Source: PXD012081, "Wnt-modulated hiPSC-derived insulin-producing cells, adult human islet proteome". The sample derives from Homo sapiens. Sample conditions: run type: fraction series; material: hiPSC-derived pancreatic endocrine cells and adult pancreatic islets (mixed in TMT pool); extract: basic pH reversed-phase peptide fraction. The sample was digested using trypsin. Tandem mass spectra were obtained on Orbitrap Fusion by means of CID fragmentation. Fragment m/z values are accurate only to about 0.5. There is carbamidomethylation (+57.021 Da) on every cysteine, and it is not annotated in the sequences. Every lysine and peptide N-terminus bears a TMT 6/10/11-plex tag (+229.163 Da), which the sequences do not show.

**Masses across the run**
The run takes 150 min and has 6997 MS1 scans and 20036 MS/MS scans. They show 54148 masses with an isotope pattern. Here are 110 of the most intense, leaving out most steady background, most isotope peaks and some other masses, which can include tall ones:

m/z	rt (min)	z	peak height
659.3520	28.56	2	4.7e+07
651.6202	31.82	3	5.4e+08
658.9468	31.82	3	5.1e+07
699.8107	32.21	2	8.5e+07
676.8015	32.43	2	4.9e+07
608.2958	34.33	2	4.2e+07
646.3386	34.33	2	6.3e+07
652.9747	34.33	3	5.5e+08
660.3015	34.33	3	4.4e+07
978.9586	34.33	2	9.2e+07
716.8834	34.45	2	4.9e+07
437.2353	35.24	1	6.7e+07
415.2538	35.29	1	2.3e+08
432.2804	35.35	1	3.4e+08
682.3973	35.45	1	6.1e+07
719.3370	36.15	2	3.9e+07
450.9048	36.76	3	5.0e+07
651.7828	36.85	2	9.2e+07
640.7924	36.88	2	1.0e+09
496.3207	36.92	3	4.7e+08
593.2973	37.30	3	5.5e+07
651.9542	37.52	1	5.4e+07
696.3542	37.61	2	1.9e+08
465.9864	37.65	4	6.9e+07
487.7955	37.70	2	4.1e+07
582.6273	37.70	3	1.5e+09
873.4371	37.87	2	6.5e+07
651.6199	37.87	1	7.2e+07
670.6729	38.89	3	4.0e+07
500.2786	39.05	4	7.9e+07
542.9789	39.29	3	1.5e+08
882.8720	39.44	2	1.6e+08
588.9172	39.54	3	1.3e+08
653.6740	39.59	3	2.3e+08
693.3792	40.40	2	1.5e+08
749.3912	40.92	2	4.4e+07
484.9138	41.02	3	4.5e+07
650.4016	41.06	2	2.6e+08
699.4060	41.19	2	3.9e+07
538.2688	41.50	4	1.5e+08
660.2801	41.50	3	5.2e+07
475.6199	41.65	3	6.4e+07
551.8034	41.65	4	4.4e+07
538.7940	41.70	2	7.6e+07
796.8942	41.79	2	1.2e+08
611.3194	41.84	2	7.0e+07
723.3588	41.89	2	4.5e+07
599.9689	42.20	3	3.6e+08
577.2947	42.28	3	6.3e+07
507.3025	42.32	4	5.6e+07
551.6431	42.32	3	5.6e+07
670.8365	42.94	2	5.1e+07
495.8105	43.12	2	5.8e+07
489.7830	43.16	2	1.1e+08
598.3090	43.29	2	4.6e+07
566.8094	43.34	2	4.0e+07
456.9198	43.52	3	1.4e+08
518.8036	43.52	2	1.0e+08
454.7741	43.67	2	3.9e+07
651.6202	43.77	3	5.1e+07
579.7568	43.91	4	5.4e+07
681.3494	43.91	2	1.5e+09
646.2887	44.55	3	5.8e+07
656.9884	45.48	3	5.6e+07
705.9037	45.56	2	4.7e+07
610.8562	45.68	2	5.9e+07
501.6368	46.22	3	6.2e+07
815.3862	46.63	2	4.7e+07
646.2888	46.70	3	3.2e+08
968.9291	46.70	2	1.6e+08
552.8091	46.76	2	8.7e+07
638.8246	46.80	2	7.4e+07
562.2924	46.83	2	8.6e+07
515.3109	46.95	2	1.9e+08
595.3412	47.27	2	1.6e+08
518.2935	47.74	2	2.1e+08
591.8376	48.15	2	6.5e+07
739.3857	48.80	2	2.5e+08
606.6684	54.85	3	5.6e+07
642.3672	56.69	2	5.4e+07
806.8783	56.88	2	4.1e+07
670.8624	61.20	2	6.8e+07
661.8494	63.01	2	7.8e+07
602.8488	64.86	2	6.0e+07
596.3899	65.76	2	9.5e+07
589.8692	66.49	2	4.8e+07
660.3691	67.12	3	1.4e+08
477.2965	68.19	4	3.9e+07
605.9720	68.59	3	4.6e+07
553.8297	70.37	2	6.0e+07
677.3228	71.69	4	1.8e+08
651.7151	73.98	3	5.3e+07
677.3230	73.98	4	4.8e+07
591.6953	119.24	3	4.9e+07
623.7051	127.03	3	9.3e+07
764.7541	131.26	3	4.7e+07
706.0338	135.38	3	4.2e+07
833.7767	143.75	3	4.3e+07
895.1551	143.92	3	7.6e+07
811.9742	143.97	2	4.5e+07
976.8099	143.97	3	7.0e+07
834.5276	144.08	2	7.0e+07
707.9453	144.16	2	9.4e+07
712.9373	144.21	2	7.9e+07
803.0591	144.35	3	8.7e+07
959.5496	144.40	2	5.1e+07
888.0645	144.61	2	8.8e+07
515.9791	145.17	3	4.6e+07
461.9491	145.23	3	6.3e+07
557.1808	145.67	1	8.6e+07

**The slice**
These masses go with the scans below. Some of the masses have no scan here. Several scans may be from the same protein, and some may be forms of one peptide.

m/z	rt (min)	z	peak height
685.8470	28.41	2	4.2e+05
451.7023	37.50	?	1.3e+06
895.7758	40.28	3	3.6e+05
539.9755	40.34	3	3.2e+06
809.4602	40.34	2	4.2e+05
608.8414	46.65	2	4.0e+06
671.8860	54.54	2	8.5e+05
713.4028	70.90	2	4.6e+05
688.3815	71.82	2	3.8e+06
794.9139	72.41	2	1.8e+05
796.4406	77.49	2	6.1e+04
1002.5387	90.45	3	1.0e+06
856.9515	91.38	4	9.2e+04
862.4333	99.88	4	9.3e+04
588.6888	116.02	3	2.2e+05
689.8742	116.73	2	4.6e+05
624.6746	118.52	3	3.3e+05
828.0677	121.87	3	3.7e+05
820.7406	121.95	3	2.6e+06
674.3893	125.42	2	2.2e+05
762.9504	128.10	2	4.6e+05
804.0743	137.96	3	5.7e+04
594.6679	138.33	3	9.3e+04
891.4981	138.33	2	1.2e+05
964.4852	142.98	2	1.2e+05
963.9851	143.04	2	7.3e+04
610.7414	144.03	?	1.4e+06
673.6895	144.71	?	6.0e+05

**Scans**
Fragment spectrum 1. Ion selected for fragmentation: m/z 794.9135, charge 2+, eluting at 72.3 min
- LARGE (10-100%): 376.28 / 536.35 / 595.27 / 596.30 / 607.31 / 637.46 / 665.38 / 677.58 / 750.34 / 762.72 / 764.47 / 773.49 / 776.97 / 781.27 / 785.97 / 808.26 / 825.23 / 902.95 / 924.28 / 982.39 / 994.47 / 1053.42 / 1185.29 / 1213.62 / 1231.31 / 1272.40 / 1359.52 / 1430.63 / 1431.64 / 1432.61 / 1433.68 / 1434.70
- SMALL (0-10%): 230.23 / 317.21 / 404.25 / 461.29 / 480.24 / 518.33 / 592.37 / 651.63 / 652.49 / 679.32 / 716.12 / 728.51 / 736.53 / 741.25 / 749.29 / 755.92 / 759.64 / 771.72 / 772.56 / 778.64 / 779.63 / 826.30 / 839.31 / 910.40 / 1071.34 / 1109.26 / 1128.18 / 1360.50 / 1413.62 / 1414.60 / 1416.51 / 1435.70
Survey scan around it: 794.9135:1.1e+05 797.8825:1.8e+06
Ions assigned: y7 (994.47); b3 (595.27); p-H2O(2+) (785.97); y1 (376.28); b9 (1213.62); b3 13C (596.30); y5 (750.34); b1 (317.21); y4 (679.32); y3 (592.37); b6 (910.40); b2 (480.24); b5 (839.31)
ID: SYDPFASSEK, probability 99%

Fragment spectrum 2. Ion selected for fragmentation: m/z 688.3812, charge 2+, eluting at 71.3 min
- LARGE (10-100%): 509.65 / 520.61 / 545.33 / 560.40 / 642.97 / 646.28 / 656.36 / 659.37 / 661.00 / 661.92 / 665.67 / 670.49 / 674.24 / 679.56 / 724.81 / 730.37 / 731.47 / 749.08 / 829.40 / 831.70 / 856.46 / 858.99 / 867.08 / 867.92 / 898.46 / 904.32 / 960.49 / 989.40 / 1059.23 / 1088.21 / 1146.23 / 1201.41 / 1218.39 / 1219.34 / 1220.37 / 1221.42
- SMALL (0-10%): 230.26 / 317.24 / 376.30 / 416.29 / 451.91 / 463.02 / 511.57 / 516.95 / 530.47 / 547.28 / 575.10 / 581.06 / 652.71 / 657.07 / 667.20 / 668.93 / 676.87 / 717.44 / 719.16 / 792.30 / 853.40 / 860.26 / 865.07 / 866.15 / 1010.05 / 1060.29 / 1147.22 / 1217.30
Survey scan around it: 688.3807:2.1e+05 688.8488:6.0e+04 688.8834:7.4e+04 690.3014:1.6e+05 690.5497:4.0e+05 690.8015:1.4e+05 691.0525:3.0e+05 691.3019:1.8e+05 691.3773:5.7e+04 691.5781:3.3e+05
Ions assigned: p-H2O(2+) (679.56); b6 (829.40); b5 (730.37); y8 (960.49); b7 (989.40); b3 (545.33); b4 (659.37); y5 (646.28); b5 13C (731.47); b2 (416.29); y9(2+) (530.47); b1 (317.24); y6 (717.44); y4 (547.28)
ID: SVENAVCVLR, probability 99%

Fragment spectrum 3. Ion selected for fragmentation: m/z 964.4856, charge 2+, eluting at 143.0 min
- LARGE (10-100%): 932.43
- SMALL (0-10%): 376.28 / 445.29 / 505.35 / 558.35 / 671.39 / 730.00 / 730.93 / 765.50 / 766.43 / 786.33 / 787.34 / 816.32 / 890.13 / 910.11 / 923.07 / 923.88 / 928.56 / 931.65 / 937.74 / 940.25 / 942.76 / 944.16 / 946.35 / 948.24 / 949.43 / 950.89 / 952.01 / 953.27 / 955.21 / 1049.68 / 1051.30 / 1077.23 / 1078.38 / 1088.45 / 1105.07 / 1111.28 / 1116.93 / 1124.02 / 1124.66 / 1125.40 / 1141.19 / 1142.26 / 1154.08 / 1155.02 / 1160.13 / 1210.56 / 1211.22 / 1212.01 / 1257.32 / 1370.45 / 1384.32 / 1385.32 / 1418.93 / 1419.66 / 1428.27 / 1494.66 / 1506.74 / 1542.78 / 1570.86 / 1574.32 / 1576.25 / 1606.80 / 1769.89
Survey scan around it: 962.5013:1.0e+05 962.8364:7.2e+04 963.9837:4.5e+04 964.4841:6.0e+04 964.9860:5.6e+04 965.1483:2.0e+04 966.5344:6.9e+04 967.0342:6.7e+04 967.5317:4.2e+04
Ions assigned: b5 (786.33); b5 13C (787.34); y7 (923.07); y9 (1141.19)
ID: QSLLDM(ox)AQTWGEFR with an M+1 precursor, probability 55%

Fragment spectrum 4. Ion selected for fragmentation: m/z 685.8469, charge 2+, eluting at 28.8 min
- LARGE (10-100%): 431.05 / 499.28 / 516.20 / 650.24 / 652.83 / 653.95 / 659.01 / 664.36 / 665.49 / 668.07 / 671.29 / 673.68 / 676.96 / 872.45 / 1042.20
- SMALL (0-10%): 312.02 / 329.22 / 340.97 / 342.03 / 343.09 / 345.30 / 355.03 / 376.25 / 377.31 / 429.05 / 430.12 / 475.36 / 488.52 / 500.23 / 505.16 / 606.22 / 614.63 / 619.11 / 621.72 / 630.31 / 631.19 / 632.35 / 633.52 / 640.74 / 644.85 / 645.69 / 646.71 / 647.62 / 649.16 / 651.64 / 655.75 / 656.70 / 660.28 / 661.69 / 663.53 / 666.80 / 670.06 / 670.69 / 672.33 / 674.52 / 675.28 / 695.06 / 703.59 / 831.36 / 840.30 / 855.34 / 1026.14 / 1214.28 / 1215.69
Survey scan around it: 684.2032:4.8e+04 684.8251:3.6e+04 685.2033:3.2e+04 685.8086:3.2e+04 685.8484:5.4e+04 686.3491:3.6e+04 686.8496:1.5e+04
Ions assigned: p-H2O(2+) (676.96); b7 (872.45); y5 (499.28); b3 (516.20); b9 (1042.20); y9 (855.34); b1 (345.30); y3-NH3 (312.02); y3 (329.22); y5 13C (500.23)
ID: DGNPGSDGLPGR, probability 98%

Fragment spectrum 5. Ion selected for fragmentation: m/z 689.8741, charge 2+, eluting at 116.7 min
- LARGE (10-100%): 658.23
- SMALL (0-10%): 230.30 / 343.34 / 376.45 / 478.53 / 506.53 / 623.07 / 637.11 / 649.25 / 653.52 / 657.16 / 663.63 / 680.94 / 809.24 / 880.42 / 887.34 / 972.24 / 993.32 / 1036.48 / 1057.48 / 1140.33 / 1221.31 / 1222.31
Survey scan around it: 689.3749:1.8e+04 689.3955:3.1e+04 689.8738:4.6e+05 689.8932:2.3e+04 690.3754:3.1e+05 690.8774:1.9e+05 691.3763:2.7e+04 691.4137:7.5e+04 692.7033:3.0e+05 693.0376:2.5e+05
Ions assigned: -
ID: LYM(ox)YQLFR, probability 90%

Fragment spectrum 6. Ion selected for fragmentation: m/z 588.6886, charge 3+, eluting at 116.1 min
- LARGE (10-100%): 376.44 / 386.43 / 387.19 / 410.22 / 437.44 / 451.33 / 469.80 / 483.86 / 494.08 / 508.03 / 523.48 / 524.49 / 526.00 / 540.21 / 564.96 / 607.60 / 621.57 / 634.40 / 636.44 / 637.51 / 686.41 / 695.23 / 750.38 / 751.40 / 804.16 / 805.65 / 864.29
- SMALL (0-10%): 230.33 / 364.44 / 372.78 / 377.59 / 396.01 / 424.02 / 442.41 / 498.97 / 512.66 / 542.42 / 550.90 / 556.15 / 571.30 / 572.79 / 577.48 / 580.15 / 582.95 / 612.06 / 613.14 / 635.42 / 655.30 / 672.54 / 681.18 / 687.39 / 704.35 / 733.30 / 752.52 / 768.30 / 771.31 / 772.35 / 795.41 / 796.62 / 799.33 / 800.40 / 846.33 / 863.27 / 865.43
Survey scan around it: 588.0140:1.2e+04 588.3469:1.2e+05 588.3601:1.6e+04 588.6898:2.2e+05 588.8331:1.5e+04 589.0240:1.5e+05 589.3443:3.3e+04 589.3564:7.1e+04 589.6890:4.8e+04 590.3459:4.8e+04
Ions assigned: b6(2+) (621.57); y2 (523.48); b5(2+) (540.21); y1 (376.44); y2 13C (524.49); b7(2+) (695.23); y3 (686.41); b3(2+) (410.22); y1 13C (377.59); y3 13C (687.39)
ID: KACFLYFK, probability 98%

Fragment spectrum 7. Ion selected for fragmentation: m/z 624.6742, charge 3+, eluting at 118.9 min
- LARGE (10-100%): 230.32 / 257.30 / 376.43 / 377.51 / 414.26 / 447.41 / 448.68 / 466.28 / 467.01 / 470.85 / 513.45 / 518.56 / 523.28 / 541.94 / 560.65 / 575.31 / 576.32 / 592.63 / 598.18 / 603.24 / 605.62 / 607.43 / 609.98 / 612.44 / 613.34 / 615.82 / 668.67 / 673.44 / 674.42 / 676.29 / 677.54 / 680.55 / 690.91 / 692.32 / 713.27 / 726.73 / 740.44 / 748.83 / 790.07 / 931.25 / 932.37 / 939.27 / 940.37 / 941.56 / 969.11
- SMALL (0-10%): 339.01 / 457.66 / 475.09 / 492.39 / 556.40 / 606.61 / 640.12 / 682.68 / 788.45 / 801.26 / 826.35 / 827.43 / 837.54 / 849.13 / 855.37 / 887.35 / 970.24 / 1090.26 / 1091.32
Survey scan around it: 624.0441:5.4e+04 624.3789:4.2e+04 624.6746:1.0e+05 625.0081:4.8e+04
Ions assigned: y1 (376.43); b10(2+) or y10(2+) (748.83); y2 (513.45); y3 (676.29); b4 (692.32); b9(2+) (680.55); b7(2+) (541.94); y2(2+) (257.30); y1 13C (377.51); y9(2+) (690.91); b5 (855.37); b2 (492.39); b5-H2O (837.54)
ID: FDLSYNLNYHK, probability 99%

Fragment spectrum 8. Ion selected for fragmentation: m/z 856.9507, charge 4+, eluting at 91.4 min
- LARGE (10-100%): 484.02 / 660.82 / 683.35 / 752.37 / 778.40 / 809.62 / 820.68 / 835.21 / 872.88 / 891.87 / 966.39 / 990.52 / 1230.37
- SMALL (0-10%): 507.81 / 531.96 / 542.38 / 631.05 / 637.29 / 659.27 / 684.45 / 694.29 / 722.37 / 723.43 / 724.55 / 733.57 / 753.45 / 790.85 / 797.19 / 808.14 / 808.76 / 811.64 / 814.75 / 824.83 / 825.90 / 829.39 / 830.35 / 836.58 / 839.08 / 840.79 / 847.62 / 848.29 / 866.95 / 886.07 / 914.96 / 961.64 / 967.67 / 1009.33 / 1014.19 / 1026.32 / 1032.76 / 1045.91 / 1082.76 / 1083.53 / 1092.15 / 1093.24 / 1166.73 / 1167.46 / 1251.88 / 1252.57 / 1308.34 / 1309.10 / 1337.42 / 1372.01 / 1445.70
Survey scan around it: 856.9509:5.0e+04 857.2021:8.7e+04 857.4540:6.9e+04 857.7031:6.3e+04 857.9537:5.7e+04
Ions assigned: y26(3+) (872.88); y27(3+) (891.87); b7 (809.62); y19(2+) (990.52); b23(2+) (1230.37); b6 (752.37); y10 (966.39); y7 (683.35); y19(3+) (660.82); y10(2+) (484.02); y8-H2O or y23(3+) (778.40); y25(3+) (835.21); y23(2+) (1167.46); b6 13C (753.45); y7 13C (684.45); b14 (1445.70); b4 (542.38)
ID: GPTGPIGP(ox)P(ox)GPAGQP(ox)GDKGEGGAP(ox)GLP(ox)GIAGPR, probability 25%; GPTGPIGPP(ox)GP(ox)AGQP(ox)GDKGEGGAP(ox)GLP(ox)GIAGPR, probability 10%
These differ only in where the modification sits.

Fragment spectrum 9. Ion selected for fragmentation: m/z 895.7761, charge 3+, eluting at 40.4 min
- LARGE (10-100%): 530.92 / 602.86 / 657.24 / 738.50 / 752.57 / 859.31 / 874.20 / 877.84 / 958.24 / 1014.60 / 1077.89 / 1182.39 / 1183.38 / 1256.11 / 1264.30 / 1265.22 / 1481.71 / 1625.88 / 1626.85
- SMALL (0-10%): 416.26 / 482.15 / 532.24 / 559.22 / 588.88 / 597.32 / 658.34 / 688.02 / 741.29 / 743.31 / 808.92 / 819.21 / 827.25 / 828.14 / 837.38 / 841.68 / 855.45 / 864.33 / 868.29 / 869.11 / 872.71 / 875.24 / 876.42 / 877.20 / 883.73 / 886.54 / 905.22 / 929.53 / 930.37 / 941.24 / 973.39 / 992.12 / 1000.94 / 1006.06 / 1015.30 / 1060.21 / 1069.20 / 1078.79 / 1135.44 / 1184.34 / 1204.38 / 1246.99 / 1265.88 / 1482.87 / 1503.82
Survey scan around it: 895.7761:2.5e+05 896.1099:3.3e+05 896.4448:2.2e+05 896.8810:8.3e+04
Ions assigned: b6(2+) or b3 (530.92); b11(2+) (752.57); y21(2+) (1077.89); y13 (1182.39); y7 (657.24); b23(2+) (1256.11); b16(2+) (958.24); y13 13C (1183.38); b8(2+) (602.86); y16 (1481.71); b17(2+) (1015.30); y21-H2O(2+) or y12 (1069.20); b11 (1503.82); y10 (941.24); b14(2+) (872.71); b13(2+) (837.38); y7 13C (658.34); y22(2+) (1135.44); y9 (827.25); b8 (1204.38); y16 13C (1482.87); y16(2+) (741.29); b23-H2O(2+) (1246.99); b7(2+) (559.22); b12(2+) (808.92); b2 (416.26)
ID: GEDGKDGSP(ox)GEP(ox)GANGLPGAAGER, probability 70%

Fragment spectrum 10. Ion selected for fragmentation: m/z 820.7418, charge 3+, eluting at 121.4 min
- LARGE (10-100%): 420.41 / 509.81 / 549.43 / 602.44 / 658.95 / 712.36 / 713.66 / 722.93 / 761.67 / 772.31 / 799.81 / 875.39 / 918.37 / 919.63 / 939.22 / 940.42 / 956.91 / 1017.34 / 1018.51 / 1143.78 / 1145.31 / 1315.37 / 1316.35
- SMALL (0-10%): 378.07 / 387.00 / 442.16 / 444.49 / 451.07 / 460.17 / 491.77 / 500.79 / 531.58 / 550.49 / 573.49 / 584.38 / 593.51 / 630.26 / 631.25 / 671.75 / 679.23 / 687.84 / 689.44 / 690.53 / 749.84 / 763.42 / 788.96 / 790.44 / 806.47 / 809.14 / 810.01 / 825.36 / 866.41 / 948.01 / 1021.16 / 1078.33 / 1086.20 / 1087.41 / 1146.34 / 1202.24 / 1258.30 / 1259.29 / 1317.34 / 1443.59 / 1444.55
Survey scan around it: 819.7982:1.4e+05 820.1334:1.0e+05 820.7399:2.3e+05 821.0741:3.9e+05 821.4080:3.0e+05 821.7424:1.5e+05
Ions assigned: b15(2+) (875.39); y5 (712.36); b7 (918.37); b8 (1017.34); b19(2+) (1143.78); y7 (939.22); b8 13C (1018.51); b6-H2O or y13(2+) (772.31); y11 (1315.37); b9 (1145.31); y11 13C (1316.35); b13(2+) (761.67); b5 (689.44); b9 13C (1146.34); y12 (1443.59); y8 (1086.20); b6 (790.44); y10 (1258.30); b17(2+) (1021.16); y12 13C (1444.55); y10 13C (1259.29); y6 (825.36); b4-H2O (584.38); b12(2+) (687.84); b5 13C (690.53)
ID: TISASTQVQGGDFNLYENMR, probability 99%

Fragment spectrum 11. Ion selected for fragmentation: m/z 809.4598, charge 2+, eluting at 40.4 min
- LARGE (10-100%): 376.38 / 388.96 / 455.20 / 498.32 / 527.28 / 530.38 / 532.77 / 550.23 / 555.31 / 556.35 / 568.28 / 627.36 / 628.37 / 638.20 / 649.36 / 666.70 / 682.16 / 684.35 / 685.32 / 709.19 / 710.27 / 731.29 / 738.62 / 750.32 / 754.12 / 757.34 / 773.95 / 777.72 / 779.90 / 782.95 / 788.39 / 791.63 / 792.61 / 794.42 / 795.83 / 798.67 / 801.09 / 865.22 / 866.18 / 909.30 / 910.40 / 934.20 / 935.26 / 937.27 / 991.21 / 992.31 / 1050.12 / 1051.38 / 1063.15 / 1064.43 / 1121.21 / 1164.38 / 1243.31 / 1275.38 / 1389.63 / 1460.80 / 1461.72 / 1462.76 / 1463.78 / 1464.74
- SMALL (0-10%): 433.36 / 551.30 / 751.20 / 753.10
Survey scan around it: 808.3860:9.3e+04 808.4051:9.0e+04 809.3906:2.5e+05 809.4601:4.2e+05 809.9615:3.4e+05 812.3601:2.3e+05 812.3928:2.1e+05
Ions assigned: y4 (627.36); y5 (684.35); b5 (555.31); b7 (709.19); y3 (530.38); y6-H2O (794.42); y7 (909.30); y1 (376.38); y7(2+) (455.20); b4 (498.32); b8-H2O (788.39); a5 (527.28); y2 (433.36)
ID: GGPGGPGPQGPPGK, probability 99%

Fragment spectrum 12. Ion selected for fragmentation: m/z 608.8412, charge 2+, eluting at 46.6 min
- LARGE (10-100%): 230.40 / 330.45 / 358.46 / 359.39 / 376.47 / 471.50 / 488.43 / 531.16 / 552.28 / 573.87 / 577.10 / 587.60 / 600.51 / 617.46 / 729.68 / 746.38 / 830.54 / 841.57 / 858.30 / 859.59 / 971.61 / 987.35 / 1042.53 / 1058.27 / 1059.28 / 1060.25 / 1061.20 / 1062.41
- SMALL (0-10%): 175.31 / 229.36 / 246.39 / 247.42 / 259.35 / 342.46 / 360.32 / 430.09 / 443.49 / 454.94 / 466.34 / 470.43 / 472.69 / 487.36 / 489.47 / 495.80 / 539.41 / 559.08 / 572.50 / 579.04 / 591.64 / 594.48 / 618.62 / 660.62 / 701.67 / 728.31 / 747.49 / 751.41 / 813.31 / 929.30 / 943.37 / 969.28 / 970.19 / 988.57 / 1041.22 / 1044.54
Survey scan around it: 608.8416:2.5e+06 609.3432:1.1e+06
Ions assigned: y7 (859.59); b4 (729.68); b7 (1042.53); b6 (971.61); y4 (488.43); y3 (359.39); y5 (617.46); b1 (358.46); b2 (471.50); y6 (746.38); a1 (330.45); b5-NH3 or y7-H2O (841.57); a5 (830.54); y1 (175.31); y2-NH3 (229.36); a3 (572.50); a2 (443.49); y4 13C (489.47); y5 13C (618.62); y3-NH3 (342.46); b2 13C (472.69); y6 13C (747.49); y3 13C (360.32); y4-H2O (470.43); y2 (246.39)
ID: QLEEEIAR, probability 99%

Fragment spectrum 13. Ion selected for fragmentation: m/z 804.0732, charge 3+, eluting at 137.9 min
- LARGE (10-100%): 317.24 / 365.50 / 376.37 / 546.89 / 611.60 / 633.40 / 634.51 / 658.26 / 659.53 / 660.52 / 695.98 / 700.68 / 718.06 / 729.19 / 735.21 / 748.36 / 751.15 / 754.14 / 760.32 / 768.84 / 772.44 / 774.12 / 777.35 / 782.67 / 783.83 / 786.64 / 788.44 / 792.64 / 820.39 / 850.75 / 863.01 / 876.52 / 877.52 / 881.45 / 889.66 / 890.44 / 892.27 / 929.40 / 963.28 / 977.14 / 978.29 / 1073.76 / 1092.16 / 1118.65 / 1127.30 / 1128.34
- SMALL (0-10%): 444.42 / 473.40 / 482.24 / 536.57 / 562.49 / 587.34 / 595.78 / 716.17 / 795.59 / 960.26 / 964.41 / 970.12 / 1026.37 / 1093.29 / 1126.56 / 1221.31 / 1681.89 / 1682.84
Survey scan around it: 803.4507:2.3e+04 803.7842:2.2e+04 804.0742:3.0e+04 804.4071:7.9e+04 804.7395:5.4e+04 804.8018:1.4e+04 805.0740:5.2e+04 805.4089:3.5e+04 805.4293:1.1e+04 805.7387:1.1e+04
Ions assigned: b10-H2O(2+) (718.06); b3 (658.26); y6 or b4 (729.19); b17(2+) (1118.65); y13(2+) (760.32); b5 (892.27); y16(2+) (970.12); y17(2+) (1026.37)
ID: ELWAYCGSEQLDVADLRR, probability 90%

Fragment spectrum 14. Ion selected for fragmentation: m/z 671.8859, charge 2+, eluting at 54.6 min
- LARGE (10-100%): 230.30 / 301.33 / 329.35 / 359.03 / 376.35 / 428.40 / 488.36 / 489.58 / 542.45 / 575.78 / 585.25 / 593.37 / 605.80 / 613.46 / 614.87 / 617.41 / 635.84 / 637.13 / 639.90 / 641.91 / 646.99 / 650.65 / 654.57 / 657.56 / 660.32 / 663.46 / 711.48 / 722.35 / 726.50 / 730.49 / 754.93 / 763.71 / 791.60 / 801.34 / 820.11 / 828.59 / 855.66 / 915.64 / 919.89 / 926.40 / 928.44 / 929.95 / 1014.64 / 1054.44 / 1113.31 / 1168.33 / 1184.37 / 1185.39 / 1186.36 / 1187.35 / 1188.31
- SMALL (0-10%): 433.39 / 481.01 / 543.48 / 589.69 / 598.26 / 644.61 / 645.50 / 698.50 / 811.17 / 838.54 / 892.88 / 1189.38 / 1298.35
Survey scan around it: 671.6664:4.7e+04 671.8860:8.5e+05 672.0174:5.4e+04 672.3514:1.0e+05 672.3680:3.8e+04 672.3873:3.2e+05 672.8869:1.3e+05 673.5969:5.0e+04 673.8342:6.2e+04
Ions assigned: b6 (855.66); y9 (1014.64); y4 (488.36); y8 (915.64); b4 (613.46); b1 (329.35); b5 (726.50); b3 (542.45); b2 (428.40); a1 (301.33); y6 (730.49); y5 (617.41); b3 13C (543.48); b6-NH3 (838.54)
ID: VVNALEAQNR, probability 99%

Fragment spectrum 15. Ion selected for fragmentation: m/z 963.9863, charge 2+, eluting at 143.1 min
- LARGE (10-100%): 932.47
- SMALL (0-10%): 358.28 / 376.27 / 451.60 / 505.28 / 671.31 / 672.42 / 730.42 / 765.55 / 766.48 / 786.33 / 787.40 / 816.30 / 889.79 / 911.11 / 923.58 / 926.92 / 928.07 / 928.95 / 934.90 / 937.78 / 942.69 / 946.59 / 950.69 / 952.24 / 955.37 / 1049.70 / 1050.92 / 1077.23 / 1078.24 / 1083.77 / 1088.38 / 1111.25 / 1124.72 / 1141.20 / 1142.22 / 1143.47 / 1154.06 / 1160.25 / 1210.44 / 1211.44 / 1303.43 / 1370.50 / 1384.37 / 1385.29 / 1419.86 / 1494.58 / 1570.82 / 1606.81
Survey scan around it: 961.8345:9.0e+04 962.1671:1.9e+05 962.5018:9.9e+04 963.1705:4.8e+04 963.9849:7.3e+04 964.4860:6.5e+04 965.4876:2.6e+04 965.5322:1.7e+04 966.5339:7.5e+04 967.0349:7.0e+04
Ions assigned: y7 (923.58); b5 (786.33); b5 13C (787.40)
ID: QSLLDM(ox)AQTWGEFR, probability 90%

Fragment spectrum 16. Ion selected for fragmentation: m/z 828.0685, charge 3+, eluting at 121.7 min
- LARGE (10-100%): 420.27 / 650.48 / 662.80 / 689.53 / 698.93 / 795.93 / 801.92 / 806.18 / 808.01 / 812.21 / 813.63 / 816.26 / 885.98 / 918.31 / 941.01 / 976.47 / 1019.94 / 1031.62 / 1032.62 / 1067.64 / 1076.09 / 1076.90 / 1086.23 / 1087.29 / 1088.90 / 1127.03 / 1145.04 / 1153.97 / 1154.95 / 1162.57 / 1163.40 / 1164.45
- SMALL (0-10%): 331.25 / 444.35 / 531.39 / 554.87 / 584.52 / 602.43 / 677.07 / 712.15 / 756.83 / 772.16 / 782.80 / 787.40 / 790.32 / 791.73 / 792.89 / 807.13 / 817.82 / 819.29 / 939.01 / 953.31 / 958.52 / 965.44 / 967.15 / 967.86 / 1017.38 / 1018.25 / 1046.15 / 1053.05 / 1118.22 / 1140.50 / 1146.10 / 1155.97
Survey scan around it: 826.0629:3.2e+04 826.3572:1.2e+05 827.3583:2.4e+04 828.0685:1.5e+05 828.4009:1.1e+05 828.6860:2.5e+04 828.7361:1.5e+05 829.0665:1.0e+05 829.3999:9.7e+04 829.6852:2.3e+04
Relative to scan 10, the neutral mass is about 21.98 Da heavier. Recurring here: scan 10's b5, b6, b7, y5 and y8. Moved by the same mass, divided by the ion's charge: that scan's b12(2+) to 698.93, b15(2+) to 885.98, b19(2+) to 1154.95.
Ions assigned: b12(2+) (698.93); y8 (1086.23); y18(2+) (1019.94); b18(2+) (1088.90); y19(2+) (1076.90); b19(2+) (1154.95); y8 13C (1087.29); b5 (689.53); b15(2+) (885.98); y3 (420.27); y17(2+) (976.47); y19-H2O(2+) (1067.64); b7 (918.31); y16(2+) (941.01); y5 (712.15); b3 (531.39); y13(2+) (782.80); b1 (331.25); b16-H2O(2+) (958.52); b4 (602.43); b6 (790.32); b2 (444.35)
ID: TISASTQVQGGDFNLYENMR plus a sodium ion in place of a proton (+21.982 Da), site not determined, probability 90%

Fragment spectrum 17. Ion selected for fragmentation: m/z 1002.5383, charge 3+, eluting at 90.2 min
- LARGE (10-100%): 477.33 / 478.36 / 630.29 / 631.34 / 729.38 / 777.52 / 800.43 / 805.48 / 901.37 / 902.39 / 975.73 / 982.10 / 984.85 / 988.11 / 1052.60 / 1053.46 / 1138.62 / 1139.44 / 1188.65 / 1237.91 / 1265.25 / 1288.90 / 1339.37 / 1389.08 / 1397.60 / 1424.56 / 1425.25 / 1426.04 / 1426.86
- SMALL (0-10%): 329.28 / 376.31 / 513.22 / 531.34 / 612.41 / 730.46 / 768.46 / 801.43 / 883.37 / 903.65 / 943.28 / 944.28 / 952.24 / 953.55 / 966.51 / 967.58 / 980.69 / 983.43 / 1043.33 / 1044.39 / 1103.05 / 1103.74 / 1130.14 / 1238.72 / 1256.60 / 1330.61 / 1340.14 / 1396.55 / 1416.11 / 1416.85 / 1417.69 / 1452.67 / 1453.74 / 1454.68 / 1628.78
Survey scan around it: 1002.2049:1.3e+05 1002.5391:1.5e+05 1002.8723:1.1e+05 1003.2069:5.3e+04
Ions assigned: y2 (477.33); y17(2+) (1052.60); y15(2+) (975.73); y19(2+) (1138.62); b17(2+) (982.10); b5 (729.38); b4 (630.29); b6 (800.43); b7 (901.37); y21(2+) (1237.91); y2 13C (478.36); y18(2+) (1103.05); b5 13C (730.46); b6 13C (801.43); b3 (531.34); y15-H2O(2+) (966.51); y10 (1396.55); b4-H2O (612.41); b13 (1452.67); b1 (329.28); y6 (943.28); y1 (376.31); b3-H2O (513.22)
ID: VTTVVATPGQGPDRPQEVSYTDTK with an M+1 precursor, probability 60%; VTTVVATPGQGPDRPQ(deam)EVSYTDTK, probability 10%; VTTVVATPGQ(deam)GPDRPQEVSYTDTK, probability 5%

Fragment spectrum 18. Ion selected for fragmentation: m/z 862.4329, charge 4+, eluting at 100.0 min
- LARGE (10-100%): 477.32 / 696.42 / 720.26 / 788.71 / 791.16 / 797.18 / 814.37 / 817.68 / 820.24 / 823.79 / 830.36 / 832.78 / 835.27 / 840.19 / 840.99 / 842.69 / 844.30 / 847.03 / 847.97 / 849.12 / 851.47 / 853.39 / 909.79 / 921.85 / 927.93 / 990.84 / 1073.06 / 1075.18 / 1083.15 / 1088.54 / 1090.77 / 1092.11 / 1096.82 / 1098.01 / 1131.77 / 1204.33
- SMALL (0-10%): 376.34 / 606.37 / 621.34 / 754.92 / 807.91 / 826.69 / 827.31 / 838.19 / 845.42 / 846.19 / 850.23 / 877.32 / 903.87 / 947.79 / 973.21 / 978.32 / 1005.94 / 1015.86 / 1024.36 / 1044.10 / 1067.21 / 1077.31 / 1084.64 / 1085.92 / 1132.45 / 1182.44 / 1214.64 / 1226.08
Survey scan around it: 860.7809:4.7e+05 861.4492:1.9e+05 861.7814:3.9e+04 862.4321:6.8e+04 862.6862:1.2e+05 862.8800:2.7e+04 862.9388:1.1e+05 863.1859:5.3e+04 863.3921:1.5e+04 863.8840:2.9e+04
Ions assigned: y11(2+) (797.18); b16(2+) (927.93); y25(3+) (990.84); b6 (849.12); y17(2+) (1088.54); b5 (720.26); b8 (1083.15); y19(3+) (788.71); y22(3+) (909.79); y5 (820.24); y18(2+) (1131.77); y8 (1077.31); y7 or b17(2+) (978.32); y14(2+) (973.21); y19(2+) (1182.44); y6 (877.32); y3 (606.37); y18(3+) (754.92)
ID: SCSGVEFSTSGSSNTDTGKVTGTLETK and a sodium ion in place of a proton (+21.982 Da), position not fixed by the fragments, probability 90%

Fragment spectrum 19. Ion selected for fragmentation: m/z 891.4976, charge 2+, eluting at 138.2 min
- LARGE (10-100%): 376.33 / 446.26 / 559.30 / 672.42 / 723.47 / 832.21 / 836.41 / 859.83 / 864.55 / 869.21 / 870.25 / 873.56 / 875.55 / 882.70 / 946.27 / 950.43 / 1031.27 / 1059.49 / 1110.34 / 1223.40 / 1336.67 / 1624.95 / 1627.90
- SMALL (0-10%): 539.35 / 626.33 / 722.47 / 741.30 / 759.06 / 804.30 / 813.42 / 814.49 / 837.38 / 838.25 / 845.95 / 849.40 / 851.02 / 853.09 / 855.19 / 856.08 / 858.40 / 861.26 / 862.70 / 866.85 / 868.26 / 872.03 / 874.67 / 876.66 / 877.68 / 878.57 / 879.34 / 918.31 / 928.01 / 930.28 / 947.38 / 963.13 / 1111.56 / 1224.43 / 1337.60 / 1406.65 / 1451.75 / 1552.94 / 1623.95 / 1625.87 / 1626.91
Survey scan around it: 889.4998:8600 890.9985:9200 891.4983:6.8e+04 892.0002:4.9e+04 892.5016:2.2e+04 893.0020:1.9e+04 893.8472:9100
Ions assigned: y4 (723.47); b7 (1059.49); b2 (446.26); p-H2O(2+) (882.70); b6 (946.27); y7 (1110.34); b4 (672.42); y9 (1336.67); y8 (1223.40); b3 (559.30); y5 (836.41); y6 (950.43); b5 (832.21); y1 (376.33); y2 (539.35); b6 13C (947.38); a5 (804.30); y10 (1451.75); b5-H2O (814.49); b10 (1406.65); y9 13C (1337.60); y5 13C (837.38); y3 (626.33); y8 13C (1224.43)
ID: TDILCNLPSYK, probability 99%

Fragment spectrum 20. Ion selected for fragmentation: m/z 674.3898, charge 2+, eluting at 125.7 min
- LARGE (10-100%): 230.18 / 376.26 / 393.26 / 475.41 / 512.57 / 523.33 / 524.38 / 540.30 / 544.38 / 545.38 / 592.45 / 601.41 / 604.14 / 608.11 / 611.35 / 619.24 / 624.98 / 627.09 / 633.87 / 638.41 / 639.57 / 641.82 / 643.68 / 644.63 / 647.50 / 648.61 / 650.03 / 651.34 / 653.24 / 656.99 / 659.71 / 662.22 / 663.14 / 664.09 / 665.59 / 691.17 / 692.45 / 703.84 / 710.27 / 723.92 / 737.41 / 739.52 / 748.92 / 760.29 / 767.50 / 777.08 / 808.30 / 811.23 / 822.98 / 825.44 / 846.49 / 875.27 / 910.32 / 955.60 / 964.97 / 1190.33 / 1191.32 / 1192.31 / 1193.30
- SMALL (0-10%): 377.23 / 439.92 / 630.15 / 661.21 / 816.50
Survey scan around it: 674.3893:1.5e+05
Ions assigned: b5 (825.44); y2 (523.33); p-H2O(2+) (665.59); y1 (376.26); y6 (955.60); y3 (638.41); b3 (611.35); y4 (737.41); b2 (540.30); b1 (393.26); b4 (710.27); y2 13C (524.38); y3 13C (639.57); b4-H2O (692.45); y1 13C (377.23)
ID: YFAVDFK, probability 99%

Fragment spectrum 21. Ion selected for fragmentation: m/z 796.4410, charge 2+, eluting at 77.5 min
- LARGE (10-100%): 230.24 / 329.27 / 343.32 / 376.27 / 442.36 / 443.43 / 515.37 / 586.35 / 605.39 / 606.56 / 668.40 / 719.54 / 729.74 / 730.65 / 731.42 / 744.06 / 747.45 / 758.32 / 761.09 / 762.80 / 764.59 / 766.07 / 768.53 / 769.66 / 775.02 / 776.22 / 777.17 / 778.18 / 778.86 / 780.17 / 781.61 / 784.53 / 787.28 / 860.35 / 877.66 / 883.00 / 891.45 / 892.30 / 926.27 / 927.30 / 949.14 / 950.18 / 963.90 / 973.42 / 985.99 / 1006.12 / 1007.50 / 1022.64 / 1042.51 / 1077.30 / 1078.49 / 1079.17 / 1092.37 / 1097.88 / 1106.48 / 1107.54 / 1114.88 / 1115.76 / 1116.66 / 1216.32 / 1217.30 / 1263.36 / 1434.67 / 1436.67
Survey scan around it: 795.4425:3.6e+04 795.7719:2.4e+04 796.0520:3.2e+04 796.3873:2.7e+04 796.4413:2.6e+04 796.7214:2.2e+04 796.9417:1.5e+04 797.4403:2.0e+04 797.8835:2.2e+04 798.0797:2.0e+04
Ions assigned: p-H2O(2+) (787.28); y1 (376.27); b9 (1216.32); y7 (1006.12); y9 (1263.36); y6 (949.14); b3 (586.35); y8 (1077.30); y8 13C (1078.49); b5 (744.06); b9 13C (1217.30)
ID: VWAGTEEVDK, probability 90%

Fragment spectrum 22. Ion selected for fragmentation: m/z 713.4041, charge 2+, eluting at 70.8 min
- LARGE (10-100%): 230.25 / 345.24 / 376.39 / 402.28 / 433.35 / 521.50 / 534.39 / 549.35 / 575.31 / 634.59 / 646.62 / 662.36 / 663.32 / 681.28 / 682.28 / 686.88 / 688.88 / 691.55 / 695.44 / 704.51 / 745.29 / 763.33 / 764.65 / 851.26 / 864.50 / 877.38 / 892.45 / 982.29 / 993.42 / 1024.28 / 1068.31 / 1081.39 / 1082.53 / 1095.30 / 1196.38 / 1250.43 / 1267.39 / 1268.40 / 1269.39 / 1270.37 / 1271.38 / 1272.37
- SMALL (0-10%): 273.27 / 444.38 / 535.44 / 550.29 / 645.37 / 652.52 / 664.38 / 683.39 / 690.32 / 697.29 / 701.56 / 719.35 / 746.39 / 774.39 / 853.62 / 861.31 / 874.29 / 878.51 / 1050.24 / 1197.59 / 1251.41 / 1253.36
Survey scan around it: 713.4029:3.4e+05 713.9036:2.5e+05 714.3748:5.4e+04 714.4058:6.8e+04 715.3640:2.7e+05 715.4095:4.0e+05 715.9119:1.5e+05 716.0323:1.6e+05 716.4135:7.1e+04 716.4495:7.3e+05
Ions assigned: y5 (764.65); p-H2O(2+) (704.51); y8 (1081.39); y3 (534.39); b3 (549.35); y6 (877.38); b6 (892.45); b4 (662.36); a3 (521.50); b1 (345.24); y2 (433.35); b5 (763.33); b7 (993.42); y1 (376.39); b2 (402.28); y8 13C (1082.53); a6 (864.50); b5-H2O (745.29); y6 13C (878.51); b3 13C (550.29); y3 13C (535.44)
ID: DGFLTETGK, probability 99%

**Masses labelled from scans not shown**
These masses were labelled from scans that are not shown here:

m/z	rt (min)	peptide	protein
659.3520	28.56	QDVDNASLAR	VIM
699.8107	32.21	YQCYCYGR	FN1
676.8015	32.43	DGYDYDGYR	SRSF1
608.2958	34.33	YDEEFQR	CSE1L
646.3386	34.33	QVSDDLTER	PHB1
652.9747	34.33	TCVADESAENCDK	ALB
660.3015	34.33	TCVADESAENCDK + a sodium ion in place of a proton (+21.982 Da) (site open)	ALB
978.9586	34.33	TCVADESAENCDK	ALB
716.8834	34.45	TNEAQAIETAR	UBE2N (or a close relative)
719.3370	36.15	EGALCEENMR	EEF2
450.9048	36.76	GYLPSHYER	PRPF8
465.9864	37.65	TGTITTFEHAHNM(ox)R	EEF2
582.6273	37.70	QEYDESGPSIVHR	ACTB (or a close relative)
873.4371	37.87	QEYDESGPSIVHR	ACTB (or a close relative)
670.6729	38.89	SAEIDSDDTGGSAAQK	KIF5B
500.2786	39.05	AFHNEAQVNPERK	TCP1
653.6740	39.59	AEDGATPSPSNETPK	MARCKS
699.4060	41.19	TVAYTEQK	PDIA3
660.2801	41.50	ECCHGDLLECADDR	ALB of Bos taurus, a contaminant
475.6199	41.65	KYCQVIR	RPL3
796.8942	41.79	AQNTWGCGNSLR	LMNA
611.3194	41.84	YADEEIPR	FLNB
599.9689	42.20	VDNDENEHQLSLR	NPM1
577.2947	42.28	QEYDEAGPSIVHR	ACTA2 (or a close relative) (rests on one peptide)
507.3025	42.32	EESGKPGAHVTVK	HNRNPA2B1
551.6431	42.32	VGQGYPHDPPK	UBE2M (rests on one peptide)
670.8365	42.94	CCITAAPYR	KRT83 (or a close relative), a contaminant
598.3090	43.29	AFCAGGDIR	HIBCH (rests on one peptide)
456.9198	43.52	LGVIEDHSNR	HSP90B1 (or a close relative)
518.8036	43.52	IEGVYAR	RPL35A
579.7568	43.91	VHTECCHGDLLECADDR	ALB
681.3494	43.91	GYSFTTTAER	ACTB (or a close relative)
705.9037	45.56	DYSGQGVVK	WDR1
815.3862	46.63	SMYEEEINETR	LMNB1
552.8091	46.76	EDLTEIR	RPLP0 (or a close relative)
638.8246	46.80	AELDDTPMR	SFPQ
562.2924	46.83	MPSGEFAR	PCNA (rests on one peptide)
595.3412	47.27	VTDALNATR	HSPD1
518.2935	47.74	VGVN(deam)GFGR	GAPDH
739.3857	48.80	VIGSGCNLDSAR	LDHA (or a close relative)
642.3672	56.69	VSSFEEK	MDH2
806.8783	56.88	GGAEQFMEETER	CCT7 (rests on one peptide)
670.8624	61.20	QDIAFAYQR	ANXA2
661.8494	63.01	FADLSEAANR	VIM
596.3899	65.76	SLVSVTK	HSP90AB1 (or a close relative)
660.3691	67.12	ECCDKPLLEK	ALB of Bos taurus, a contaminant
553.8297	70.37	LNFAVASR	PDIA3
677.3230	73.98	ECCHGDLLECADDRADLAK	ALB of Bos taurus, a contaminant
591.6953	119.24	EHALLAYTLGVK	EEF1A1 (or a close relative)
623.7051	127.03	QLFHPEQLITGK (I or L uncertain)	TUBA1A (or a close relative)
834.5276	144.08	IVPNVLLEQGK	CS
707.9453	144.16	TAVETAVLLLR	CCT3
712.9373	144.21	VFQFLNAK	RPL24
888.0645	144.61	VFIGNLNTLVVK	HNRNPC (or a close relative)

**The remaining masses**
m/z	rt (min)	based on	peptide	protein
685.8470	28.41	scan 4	DGNPGSDGLPGR	COL3A1
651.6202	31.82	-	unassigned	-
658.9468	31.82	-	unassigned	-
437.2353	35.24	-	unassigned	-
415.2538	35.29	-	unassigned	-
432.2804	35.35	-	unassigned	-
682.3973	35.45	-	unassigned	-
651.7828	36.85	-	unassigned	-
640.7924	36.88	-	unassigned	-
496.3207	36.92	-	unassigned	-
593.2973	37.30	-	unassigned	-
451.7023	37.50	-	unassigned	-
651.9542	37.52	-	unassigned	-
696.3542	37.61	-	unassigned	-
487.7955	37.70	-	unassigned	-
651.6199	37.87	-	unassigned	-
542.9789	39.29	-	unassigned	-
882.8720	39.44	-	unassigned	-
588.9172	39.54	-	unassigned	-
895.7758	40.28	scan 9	GEDGKDGSP(ox)GEP(ox)GANGLPGAAGER (uncertain)	COL3A1, if the peptide is right
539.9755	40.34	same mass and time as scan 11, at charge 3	GGPGGPGPQGPPGK	COL3A1
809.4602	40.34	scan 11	GGPGGPGPQGPPGK	COL3A1
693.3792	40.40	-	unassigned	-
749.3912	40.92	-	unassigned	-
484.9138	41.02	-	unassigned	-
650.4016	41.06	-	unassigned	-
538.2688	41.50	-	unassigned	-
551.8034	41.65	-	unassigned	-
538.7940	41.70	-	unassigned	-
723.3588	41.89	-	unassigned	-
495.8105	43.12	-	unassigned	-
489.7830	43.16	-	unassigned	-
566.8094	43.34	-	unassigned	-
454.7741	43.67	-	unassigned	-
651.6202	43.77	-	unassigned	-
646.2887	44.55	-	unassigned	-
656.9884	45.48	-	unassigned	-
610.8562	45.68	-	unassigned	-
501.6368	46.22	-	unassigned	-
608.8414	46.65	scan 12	QLEEEIAR	MFN1
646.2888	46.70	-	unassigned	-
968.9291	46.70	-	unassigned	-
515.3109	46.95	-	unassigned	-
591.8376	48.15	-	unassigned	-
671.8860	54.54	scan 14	VVNALEAQNR	MFN1
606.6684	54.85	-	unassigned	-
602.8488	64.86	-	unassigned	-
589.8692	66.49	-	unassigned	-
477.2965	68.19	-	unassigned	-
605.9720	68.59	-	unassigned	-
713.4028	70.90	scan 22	DGFLTETGK	ZZEF1
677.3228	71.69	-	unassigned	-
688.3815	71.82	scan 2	SVENAVCVLR	PKP3
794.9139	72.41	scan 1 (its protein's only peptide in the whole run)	SYDPFASSEK	IPMK (rests on one peptide)
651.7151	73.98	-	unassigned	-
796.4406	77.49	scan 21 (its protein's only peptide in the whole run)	VWAGTEEVDK	CUBN (rests on one peptide)
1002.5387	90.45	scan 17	VTTVVATPGQGPDRPQEVSYTDTK with an M+1 precursor (uncertain)	GSK3B, if the peptide is right
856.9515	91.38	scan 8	GPTGPIGP(ox)P(ox)GPAGQP(ox)GDKGEGGAP(ox)GLP(ox)GIAGPR (only a guess)	COL3A1, if the peptide is right
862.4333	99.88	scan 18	SCSGVEFSTSGSSNTDTGKVTGTLETK with a sodium ion in place of a proton (+21.982 Da) (unlocalised)	VDAC2
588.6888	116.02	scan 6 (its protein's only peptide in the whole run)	KACFLYFK	SQLE (rests on one peptide)
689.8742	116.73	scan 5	LYM(ox)YQLFR	GSK3B
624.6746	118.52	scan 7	FDLSYNLNYHK	MFN1
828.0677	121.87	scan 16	TISASTQVQGGDFNLYENMR, carrying a sodium ion in place of a proton (+21.982 Da) at an undetermined site	DPYSL5
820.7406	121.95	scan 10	TISASTQVQGGDFNLYENMR	DPYSL5
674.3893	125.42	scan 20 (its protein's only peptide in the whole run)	YFAVDFK	ADCYAP1R1 (rests on one peptide)
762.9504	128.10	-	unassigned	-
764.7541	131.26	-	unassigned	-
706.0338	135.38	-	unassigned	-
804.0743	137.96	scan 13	ELWAYCGSEQLDVADLRR	MTR
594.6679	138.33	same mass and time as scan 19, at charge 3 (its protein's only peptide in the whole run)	TDILCNLPSYK	FBXO45 (rests on one peptide)
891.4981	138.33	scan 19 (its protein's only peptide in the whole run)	TDILCNLPSYK	FBXO45 (rests on one peptide)
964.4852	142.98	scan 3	QSLLDM(ox)AQTWGEFR with an M+1 precursor (uncertain)	BCAT2, if the peptide is right
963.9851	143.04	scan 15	QSLLDM(ox)AQTWGEFR	BCAT2
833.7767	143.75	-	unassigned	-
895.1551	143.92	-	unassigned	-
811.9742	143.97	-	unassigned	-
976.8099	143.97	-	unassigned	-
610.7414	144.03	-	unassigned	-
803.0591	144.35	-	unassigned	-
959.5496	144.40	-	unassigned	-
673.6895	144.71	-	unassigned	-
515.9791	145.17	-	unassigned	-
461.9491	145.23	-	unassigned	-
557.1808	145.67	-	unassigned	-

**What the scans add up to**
- Scans 4 and 11: 2 peptides of Collagen alpha-1(III) chain (COL3A1, P02461). These scans cover residues 597-610 and 1013-1024 of its 1466 residues. Scans 8 and 9 may belong here too.
- Scans 7, 12 and 14: 3 peptides of Mitofusin-1 (MFN1, Q8IWA4). These scans cover residues 270-279, 501-511 and 690-697 of its 741 residues.